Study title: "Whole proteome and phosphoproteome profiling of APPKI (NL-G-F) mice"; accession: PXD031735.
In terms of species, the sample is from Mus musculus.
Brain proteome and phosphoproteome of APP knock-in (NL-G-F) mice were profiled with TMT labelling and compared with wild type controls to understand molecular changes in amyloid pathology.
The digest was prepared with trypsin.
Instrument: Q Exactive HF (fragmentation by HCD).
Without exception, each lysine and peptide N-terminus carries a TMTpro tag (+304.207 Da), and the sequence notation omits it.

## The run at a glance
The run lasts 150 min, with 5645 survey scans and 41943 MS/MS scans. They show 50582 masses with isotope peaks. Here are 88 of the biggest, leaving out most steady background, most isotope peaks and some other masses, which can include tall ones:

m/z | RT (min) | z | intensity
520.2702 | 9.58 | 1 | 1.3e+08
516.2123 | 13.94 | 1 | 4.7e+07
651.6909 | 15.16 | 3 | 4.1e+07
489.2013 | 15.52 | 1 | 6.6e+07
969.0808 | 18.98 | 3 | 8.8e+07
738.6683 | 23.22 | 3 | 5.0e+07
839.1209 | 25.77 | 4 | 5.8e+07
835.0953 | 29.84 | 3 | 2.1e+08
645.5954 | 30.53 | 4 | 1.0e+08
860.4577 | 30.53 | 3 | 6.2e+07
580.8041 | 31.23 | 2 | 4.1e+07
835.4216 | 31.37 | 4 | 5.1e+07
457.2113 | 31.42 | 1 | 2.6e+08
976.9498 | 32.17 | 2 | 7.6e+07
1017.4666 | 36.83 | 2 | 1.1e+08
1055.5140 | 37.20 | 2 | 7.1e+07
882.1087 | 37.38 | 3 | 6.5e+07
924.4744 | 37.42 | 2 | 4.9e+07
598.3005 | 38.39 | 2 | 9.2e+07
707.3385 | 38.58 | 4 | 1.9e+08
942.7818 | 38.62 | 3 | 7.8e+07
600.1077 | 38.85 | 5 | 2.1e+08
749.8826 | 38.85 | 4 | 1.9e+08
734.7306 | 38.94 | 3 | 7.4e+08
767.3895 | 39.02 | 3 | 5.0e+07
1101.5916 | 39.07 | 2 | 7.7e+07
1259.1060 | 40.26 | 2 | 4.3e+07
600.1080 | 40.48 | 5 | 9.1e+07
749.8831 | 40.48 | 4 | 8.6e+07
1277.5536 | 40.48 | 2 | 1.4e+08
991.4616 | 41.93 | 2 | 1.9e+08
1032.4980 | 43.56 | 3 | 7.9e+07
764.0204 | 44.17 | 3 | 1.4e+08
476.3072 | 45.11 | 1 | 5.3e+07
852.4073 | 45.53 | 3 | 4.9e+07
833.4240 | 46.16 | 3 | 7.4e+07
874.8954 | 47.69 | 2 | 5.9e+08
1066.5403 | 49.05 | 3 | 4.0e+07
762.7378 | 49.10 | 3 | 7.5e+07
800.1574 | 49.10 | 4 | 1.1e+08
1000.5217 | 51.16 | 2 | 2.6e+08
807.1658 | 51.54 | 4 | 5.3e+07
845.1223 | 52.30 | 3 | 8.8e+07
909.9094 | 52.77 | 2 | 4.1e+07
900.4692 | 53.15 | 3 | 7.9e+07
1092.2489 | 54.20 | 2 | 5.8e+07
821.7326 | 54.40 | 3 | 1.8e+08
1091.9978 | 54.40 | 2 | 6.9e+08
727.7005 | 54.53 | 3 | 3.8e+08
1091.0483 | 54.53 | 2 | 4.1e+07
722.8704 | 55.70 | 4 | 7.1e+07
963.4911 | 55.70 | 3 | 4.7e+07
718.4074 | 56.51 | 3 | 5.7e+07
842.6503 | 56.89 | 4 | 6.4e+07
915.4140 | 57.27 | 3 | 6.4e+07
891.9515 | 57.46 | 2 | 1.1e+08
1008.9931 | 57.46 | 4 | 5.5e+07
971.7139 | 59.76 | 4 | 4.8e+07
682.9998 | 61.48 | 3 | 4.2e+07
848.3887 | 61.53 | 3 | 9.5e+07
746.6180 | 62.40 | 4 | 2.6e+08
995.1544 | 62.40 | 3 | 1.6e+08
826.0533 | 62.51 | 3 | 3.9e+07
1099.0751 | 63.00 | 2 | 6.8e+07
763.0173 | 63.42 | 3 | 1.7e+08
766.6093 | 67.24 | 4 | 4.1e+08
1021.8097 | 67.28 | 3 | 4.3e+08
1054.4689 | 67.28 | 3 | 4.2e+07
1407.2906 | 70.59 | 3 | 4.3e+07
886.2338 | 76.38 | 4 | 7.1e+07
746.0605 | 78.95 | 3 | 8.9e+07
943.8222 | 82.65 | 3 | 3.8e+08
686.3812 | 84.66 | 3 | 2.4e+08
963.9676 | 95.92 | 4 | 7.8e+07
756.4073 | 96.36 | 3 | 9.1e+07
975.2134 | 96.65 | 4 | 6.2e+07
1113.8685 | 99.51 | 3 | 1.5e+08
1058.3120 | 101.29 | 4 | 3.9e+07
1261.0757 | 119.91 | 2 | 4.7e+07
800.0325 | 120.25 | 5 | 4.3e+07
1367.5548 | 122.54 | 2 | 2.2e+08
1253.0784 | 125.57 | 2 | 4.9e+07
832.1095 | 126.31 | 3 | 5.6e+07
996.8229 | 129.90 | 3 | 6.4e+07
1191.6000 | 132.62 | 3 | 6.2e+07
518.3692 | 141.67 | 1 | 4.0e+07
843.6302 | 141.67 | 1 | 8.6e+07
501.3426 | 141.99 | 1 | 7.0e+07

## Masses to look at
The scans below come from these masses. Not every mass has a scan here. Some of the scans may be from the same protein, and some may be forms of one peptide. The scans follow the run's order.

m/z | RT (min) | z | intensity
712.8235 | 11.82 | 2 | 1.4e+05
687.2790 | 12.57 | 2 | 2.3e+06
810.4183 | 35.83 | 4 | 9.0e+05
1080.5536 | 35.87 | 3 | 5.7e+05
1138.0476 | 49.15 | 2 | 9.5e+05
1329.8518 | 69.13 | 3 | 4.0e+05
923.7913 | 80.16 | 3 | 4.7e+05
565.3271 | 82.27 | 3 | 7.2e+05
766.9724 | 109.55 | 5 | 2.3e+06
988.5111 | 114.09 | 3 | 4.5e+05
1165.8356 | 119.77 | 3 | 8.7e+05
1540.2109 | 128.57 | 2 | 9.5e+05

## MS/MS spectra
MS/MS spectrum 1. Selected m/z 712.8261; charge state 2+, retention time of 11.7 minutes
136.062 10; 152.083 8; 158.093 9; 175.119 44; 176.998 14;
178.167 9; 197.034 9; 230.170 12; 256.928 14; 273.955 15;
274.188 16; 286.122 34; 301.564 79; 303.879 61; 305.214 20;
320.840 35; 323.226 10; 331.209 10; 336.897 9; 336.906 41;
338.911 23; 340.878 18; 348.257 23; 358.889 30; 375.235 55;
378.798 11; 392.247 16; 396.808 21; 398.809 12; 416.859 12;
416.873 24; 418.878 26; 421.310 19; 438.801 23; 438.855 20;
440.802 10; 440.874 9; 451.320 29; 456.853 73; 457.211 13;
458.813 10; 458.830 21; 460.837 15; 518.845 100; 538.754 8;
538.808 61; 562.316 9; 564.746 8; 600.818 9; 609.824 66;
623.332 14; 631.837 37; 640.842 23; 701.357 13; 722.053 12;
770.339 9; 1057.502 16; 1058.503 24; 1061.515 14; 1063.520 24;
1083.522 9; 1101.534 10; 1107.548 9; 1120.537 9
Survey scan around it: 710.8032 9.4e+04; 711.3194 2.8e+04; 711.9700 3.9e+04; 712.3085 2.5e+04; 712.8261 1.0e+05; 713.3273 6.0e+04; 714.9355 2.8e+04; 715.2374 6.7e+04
Fragment matches:
- 158.093: y1-NH3
- 175.119: y1
- 274.188: y2
- 305.214: whole tag
- 375.235: y3
- 392.247: b1
- 562.316: b3-H3PO4
- 701.357: y6-CH4SO
Proposed peptides:
1. STS[Phospho]M[Oxidation]QDTVR (uncertain, 50%)
2. ST[Phospho]SM[Oxidation]QDTVR (uncertain, 40%)
Source protein: SH3 and multiple ankyrin repeat domains protein 3 (Shank3, Q4ACU6)

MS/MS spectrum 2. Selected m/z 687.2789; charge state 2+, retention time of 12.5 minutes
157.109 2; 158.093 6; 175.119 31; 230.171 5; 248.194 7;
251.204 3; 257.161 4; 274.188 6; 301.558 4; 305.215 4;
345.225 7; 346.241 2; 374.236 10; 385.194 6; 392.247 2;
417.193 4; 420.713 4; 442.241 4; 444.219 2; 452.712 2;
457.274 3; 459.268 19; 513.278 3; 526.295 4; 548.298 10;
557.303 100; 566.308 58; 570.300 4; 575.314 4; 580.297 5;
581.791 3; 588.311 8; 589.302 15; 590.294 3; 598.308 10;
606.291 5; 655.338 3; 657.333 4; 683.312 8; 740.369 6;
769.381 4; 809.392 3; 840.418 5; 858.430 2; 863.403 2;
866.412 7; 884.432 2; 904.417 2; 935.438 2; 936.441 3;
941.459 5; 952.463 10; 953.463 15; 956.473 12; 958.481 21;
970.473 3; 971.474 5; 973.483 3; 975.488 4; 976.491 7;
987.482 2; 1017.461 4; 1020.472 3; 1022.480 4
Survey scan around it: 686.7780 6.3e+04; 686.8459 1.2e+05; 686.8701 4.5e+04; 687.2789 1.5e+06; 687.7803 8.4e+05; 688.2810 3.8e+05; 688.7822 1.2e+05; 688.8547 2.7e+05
Fragment matches:
- 157.109: y1-H2O
- 158.093: y1-NH3
- 175.119: y1
- 257.161: y2-NH3
- 274.188: y2
- 305.215: whole tag
- 345.225: y3
- 442.241: y4-NH3
- 444.219: a1
- 459.268: y4
- 570.300: y5-H2O
- 588.311: y5
- 657.333: y6-H3PO4
Proposed peptides:
1. S[Phospho]M[Oxidation]S[Phospho]ENAVR (secure, 99%)
Source protein: Mitochondrial fission factor (Mff, Q6PCP5)

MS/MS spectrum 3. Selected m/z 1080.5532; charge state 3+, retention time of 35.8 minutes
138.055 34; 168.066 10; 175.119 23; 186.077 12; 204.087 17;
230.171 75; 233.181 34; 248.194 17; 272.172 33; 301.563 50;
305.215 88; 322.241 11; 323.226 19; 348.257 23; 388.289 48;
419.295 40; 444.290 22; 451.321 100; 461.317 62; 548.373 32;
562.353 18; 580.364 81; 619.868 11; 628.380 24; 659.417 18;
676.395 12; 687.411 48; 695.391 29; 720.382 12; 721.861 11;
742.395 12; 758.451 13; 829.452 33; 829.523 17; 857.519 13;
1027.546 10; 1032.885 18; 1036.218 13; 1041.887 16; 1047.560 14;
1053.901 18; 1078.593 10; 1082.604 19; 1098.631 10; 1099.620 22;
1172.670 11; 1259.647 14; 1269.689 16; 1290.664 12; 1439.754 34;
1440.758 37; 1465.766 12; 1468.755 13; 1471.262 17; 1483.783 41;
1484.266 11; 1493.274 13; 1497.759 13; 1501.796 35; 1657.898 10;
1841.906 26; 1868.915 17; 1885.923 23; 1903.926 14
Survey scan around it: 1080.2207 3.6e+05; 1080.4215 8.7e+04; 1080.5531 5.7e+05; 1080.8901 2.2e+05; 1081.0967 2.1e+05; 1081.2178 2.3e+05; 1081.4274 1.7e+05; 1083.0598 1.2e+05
Fragment matches:
- 305.215: whole tag
- 451.321: y1
- 461.317: b1
- 562.353: y2-H2O
- 580.364: y2
- 619.868: y5-NH3++
- 628.380: y5++
- 659.417: a3
- 676.395: int DQK
- 687.411: b3
- 695.391: y3
- 742.395: b11-H3PO4++
- 758.451: b4
- 829.452: y9++
- 829.523: a5
- 857.519: b5
- 1047.560: p-H3PO4+++
- 1082.604: b7-NH3
- 1099.620: b7
- 1269.689: b9-H3PO4
- 1483.783: b11-H3PO4
- 1657.898: y9
- 1885.923: b15-H3PO4
Proposed peptides:
1. RPEAVQNTS[Phospho]VDASEDQKDEK selected as M+1 (favoured, 80%)
2. RPEAVQNT[Phospho]SVDASEDQKDEK selected as M+1 (outside chance, 20%)
Source protein: cGMP-dependent 3',5'-cyclic phosphodiesterase (Pde2a, Q922S4)

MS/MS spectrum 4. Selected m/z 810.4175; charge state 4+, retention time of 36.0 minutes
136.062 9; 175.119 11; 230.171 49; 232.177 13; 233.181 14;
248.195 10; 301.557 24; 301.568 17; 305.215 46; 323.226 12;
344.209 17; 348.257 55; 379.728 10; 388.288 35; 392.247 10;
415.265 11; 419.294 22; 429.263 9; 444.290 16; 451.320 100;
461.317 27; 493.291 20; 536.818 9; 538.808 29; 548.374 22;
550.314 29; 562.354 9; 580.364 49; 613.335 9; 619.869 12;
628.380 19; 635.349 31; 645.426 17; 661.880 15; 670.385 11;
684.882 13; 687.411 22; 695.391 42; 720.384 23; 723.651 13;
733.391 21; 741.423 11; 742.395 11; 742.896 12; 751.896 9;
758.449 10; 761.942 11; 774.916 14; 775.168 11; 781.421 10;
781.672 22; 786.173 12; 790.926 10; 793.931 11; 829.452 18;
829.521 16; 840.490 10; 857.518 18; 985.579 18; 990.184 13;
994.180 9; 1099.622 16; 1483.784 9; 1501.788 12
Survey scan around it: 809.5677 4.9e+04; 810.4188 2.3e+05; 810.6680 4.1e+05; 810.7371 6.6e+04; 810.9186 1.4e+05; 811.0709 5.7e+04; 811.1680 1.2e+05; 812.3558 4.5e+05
Fragment matches:
- 305.215: whole tag
- 344.209: b3++
- 379.728: b4++
- 429.263: b5++
- 451.320: y1
- 461.317: b1
- 493.291: b6++
- 550.314: b7++
- 562.354: y2-H2O
- 580.364: y2
- 619.869: y5-NH3++
- 628.380: y5++
- 635.349: b9-H3PO4++
- 670.385: b3-NH3
- 684.882: b10-H3PO4++
- 687.411: b3
- 695.391: y3
- 741.423: b4-NH3
- 742.395: b11-H3PO4++
- 742.896: b11-H3PO4++ iso1
- 758.449: b4
- 793.931: y8++
- 829.452: y9++
- 829.521: a5
- 840.490: b5-NH3
- 857.518: b5
- 985.579: b6
- 1099.622: b7
- 1483.784: b11-H3PO4
Proposed peptides:
1. RPEAVQNTS[Phospho]VDASEDQKDEK (favoured, 80%)
2. RPEAVQNT[Phospho]SVDASEDQKDEK (outside chance, 20%)
Source protein: cGMP-dependent 3',5'-cyclic phosphodiesterase (Pde2a, Q922S4)

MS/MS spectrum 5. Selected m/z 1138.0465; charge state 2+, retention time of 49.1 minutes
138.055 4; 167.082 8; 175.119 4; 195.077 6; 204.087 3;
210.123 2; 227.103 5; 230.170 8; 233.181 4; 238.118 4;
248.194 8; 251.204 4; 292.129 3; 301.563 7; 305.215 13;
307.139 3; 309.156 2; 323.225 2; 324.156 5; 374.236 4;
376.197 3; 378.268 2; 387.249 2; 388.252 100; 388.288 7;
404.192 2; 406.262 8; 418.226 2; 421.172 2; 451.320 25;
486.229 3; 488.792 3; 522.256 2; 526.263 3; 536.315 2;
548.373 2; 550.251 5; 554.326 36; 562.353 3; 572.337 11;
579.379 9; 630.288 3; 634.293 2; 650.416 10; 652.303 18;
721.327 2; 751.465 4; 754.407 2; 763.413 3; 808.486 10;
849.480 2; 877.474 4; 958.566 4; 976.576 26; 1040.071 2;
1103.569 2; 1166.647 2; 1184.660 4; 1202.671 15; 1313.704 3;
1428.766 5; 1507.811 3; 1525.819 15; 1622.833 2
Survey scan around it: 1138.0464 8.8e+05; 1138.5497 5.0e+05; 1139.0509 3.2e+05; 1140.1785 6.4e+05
Fragment matches:
- 305.215: whole tag
- 324.156: int PPE
- 451.320: y1
- 486.229: b1
- 488.792: y7++
- 526.263: int PAGTAQ
- 550.251: int PPEPE
- 562.353: y2-NH3
- 579.379: y2
- 650.416: y3
- 652.303: b3-H3PO4
- 751.465: y4
- 754.407: y12-H2O++
- 763.413: y12++
- 808.486: y5
- 958.566: y7-H2O
- 976.576: y7
- 1184.660: y9-H2O
- 1202.671: y9
- 1313.704: y10-H2O
- 1428.766: y11
- 1507.811: y12-H2O
- 1525.819: y12
Proposed peptides:
1. T[Phospho]PS[Phospho]PPEPEPAGTAQK (secure, 99%)
Source protein: Breast carcinoma-amplified sequence 1 homolog (Bcas1, Q80YN3)

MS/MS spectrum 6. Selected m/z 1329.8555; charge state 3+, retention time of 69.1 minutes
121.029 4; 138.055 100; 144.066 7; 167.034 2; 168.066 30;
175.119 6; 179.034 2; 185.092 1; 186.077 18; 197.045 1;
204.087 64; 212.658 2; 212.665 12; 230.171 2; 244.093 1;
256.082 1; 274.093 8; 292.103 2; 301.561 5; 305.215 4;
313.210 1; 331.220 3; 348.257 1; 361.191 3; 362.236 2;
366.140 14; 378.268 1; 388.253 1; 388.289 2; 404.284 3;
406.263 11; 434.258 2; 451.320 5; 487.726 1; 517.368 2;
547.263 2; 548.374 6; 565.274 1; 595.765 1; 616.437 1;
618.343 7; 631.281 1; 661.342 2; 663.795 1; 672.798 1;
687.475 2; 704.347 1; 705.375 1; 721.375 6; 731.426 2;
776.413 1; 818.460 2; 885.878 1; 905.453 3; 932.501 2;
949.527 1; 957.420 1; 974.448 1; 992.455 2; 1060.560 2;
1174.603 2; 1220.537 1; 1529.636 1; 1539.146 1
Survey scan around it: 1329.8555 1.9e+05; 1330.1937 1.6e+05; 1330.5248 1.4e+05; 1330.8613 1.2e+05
Fragment matches:
- 175.119: y1
- 305.215: whole tag
- 313.210: y2-H2O
- 331.220: y2
- 361.191: y5++
- 378.268: a1
- 406.263: b1
- 618.343: b3
- 704.347: y5-NH3
- 721.375: y5
- 731.426: b4
- 818.460: b5
- 932.501: b6
- 992.455: y8-H3PO4
- 1060.560: b7
- 1174.603: b8
Proposed peptides:
1. TPDLSNQNS[Phospho]SDQANEEWETAS[Phospho]ES[Phospho]SDFNERR (outside chance, 10%)
2. TPDLSNQNS[Phospho]S[Phospho]DQANEEWETASES[Phospho]SDFNERR (outside chance, 10%)
3. TPDLSNQNSS[Phospho]DQANEEWETAS[Phospho]ES[Phospho]SDFNERR (outside chance, 10%)
4. TPDLSNQNS[Phospho]SDQANEEWETAS[Phospho]ESS[Phospho]DFNERR (outside chance, 5%)
Source protein: Protein PRRC2C (Prrc2c, Q3TLH4), if the peptide is right

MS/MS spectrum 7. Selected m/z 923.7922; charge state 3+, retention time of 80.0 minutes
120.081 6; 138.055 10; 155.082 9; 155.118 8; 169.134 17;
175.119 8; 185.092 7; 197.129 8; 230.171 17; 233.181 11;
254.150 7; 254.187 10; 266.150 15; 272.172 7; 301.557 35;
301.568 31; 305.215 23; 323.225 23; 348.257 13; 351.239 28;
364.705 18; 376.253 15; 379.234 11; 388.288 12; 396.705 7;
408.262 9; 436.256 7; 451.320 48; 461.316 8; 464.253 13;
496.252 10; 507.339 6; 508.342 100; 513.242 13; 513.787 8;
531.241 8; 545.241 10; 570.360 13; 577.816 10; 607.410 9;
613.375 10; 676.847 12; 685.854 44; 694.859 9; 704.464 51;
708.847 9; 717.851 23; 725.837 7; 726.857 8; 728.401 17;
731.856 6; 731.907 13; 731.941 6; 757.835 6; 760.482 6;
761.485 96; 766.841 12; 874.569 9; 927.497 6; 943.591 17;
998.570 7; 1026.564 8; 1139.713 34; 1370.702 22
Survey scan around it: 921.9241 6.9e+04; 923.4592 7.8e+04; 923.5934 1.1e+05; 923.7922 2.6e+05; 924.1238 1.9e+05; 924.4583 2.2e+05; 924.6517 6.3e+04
Fragment matches:
- 155.082: int GP
- 169.134: int PV-CO
- 197.129: int PV
- 254.150: int GPV
- 305.215: whole tag
- 396.705: b4-H3PO4++
- 451.320: y1
- 461.316: b1
- 496.252: b6-H3PO4++
- 508.342: y2
- 545.241: b6++
- 570.360: y9-H3PO4++
- 607.410: y3
- 704.464: y4
- 717.851: b10-H3PO4++
- 757.835: b10-H2O++
- 761.485: y5
- 766.841: b10++
- 874.569: y6
- 943.591: y7-H3PO4
- 1139.713: y9-H3PO4
Proposed peptides:
1. RM[Oxidation]S[Phospho]DAQVQTDPVS[Phospho]IGPVGK (secure, 99%)
Source protein: Breast carcinoma-amplified sequence 1 homolog (Bcas1, Q80YN3)

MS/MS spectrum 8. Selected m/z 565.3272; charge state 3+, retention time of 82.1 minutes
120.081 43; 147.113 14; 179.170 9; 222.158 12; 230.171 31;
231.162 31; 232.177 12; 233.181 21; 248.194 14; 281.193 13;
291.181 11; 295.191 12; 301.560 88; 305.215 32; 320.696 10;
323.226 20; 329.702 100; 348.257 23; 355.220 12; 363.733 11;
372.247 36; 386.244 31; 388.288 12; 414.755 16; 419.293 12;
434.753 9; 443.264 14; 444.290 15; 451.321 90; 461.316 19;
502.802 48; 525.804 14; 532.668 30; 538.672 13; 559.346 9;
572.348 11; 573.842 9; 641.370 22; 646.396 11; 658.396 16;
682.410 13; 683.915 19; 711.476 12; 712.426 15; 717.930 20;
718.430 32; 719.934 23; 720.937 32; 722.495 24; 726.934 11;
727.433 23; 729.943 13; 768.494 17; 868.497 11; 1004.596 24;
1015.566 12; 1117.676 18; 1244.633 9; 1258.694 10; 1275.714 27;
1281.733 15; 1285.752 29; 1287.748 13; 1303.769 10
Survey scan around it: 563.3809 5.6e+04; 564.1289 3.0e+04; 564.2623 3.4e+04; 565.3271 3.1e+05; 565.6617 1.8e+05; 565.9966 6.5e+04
Fragment matches:
- 120.081: imm. F
- 231.162: b1++
- 295.191: b2++
- 305.215: whole tag
- 329.702: b3-H3PO4++
- 386.244: b4-H3PO4++
- 414.755: b5-H3PO4++
- 443.264: b6-H3PO4++
- 451.321: y1
- 461.316: b1
- 532.668: p-H3PO4+++
- 572.348: b2-NH3
- 658.396: b3-H3PO4
- 711.476: y3
- 768.494: y4
Proposed peptides:
1. RQS[Phospho]LGGFLK (secure, 99%)
Source protein: Breast carcinoma-amplified sequence 1 homolog (Bcas1, Q80YN3)

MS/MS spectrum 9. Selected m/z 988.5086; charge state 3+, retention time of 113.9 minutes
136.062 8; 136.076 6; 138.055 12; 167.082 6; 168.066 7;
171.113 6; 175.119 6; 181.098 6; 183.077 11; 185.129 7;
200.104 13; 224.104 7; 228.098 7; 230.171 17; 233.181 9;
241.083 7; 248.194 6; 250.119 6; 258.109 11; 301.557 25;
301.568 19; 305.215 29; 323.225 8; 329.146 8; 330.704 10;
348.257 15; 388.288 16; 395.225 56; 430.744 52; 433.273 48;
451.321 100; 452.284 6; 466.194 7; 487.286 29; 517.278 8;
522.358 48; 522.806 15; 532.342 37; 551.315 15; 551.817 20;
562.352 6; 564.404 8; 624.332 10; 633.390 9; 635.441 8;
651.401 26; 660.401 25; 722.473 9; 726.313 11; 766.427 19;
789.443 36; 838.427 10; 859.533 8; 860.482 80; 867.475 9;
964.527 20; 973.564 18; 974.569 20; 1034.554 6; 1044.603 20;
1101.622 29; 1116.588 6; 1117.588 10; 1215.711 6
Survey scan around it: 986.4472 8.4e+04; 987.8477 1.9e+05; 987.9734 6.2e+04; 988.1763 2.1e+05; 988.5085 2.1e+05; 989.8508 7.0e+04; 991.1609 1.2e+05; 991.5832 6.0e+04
Fragment matches:
- 171.113: int GI
- 185.129: int AI
- 200.104: int AQ
- 258.109: int QE
- 305.215: whole tag
- 329.146: int QEA
- 433.273: b1
- 451.321: y1
- 517.278: y7-H3PO4++
- 522.358: y2
- 532.342: b2
- 633.390: y3-H2O
- 651.401: y3
- 660.401: b3
- 766.427: y4
- 789.443: b4
- 860.482: b5
- 867.475: y5
- 964.527: y6
- 973.564: b6
- 974.569: b6 iso1
- 1044.603: b7
- 1101.622: b8
Proposed peptides:
1. QVQEAIAGISSAAQATS[Phospho]PTDEAK selected as M+2 (favoured, 75%)
2. QVQEAIAGIS[Phospho]SAAQATSPTDEAK selected as M+2 (outside chance, 10%)
3. QVQEAIAGISS[Phospho]AAQATSPTDEAK selected as M+2 (outside chance, 5%)
Source protein: Catenin alpha-2 (Ctnna2, Q61301)

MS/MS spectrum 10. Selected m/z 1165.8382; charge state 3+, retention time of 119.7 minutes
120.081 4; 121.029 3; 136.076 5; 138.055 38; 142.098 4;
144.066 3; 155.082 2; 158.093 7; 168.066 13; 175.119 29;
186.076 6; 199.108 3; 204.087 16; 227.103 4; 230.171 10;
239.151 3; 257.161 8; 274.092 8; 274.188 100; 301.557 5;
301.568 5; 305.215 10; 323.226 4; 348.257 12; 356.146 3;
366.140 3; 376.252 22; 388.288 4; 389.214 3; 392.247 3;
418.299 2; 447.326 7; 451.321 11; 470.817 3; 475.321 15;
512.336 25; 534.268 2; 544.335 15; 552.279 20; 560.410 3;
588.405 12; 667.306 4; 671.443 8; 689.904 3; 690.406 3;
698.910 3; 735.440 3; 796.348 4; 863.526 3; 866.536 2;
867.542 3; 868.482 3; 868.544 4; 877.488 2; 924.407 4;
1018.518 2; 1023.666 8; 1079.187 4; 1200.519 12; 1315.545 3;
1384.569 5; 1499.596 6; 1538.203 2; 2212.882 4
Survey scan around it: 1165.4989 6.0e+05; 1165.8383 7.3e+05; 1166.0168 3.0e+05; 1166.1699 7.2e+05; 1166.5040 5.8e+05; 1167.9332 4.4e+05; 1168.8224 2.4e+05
Fragment matches:
- 120.081: imm. F
- 136.076: imm. Y
- 158.093: y1-NH3
- 175.119: y1
- 199.108: int PE-CO
- 227.103: int PE
- 257.161: y2-NH3
- 274.188: y2
- 305.215: whole tag
- 348.257: a1
- 356.146: int PEE
- 376.252: b1
- 389.214: y3
- 447.326: a2
- 475.321: b2
- 534.268: y4-H2O
- 544.335: b7-H3PO4++
- 552.279: y4
- 560.410: a3
- 588.405: b3
- 667.306: y5
- 671.443: b4-CH4SO
- 735.440: b4
- 796.348: y6
- 924.407: y7
- 1200.519: y9
- 1315.545: y10
- 1384.569: y11-H3PO4
- 1499.596: y12-H3PO4
Proposed peptides:
1. AVLM[Oxidation]IRT[Phospho]PEELEDDS[Phospho]DFEQEDYDVR selected as M+1 (secure, 99%)
Source protein: Catenin alpha-2 (Ctnna2, Q61301)

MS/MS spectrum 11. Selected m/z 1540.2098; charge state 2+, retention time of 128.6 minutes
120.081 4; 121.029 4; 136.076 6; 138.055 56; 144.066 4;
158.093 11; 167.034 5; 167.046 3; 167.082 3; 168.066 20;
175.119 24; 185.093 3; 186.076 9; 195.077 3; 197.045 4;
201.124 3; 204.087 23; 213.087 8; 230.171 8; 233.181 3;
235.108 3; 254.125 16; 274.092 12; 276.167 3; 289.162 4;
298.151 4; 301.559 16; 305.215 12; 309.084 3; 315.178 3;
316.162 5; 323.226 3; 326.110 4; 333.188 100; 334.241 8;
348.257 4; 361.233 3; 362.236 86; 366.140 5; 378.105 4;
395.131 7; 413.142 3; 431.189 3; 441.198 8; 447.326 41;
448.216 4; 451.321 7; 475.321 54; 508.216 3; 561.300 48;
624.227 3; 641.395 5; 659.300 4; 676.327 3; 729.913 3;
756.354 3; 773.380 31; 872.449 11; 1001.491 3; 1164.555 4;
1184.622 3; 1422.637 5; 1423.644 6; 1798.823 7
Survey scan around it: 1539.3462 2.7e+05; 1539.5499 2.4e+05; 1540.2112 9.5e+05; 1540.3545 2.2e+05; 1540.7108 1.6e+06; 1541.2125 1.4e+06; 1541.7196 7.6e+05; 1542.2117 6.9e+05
Fragment matches:
- 120.081: imm. F
- 136.076: imm. Y
- 158.093: y1-NH3
- 175.119: y1
- 185.093: int PD-CO
- 201.124: int SL
- 213.087: int PD
- 276.167: y2
- 305.215: whole tag
- 315.178: y3-H2O
- 316.162: y3-NH3
- 333.188: y3
- 334.241: a1
- 362.236: b1
- 431.189: y4-NH3
- 441.198: int EVPD
- 447.326: a2
- 448.216: y4
- 475.321: b2
- 561.300: y5
- 641.395: b4-H3PO4
- 659.300: y6-NH3
- 676.327: y6
- 756.354: y7-NH3
- 773.380: y7
- 872.449: y8
- 1001.491: y9
- 1164.555: y10
- 1184.622: b9-H3PO4
- 1422.637: y12
- 1423.644: y12 iso1
Proposed peptides:
1. GLPS[Phospho]NNSLDFLDEEYEVPDLDGTR (favoured, 70%)
2. GLPSNNS[Phospho]LDFLDEEYEVPDLDGTR (outside chance, 30%)
Source protein: cGMP-dependent 3',5'-cyclic phosphodiesterase (Pde2a, Q922S4)

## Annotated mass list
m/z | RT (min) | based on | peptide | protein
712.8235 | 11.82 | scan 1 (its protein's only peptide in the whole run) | STS[Phospho]M[Oxidation]QDTVR (site uncertain) | Shank3 (rests on one peptide)
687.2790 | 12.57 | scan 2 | S[Phospho]M[Oxidation]S[Phospho]ENAVR | Mff
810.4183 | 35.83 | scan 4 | RPEAVQNTS[Phospho]VDASEDQKDEK (site uncertain) | Pde2a
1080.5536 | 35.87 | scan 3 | RPEAVQNTS[Phospho]VDASEDQKDEK selected as M+1 (site uncertain) | Pde2a
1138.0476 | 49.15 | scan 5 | T[Phospho]PS[Phospho]PPEPEPAGTAQK | Bcas1
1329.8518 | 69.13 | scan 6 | TPDLSNQNS[Phospho]SDQANEEWETAS[Phospho]ES[Phospho]SDFNERR (only a guess) | Prrc2c, if the peptide is right
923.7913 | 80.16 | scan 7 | RM[Oxidation]S[Phospho]DAQVQTDPVS[Phospho]IGPVGK | Bcas1
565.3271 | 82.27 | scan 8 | RQS[Phospho]LGGFLK | Bcas1
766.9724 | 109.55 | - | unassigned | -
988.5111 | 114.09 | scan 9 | QVQEAIAGISSAAQATS[Phospho]PTDEAK selected as M+2 (site uncertain) | Ctnna2
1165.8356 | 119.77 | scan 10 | AVLM[Oxidation]IRT[Phospho]PEELEDDS[Phospho]DFEQEDYDVR selected as M+1 | Ctnna2
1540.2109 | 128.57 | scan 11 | GLPS[Phospho]NNSLDFLDEEYEVPDLDGTR (site uncertain) | Pde2a

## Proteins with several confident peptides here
- Scans 3, 4 and 11: 2 peptides of cGMP-dependent 3',5'-cyclic phosphodiesterase (Pde2a, Q922S4). These scans cover residues 196-215 and 905-928 of its 939 residues.
- Scans 5, 7 and 8: 3 peptides of Breast carcinoma-amplified sequence 1 homolog (Bcas1, Q80YN3). These scans cover residues 523-537, 599-607 and 613-631 of its 633 residues.
- Scans 9 and 10: 2 peptides of Catenin alpha-2 (Ctnna2, Q61301). These scans cover residues 246-268 and 626-650 of its 953 residues.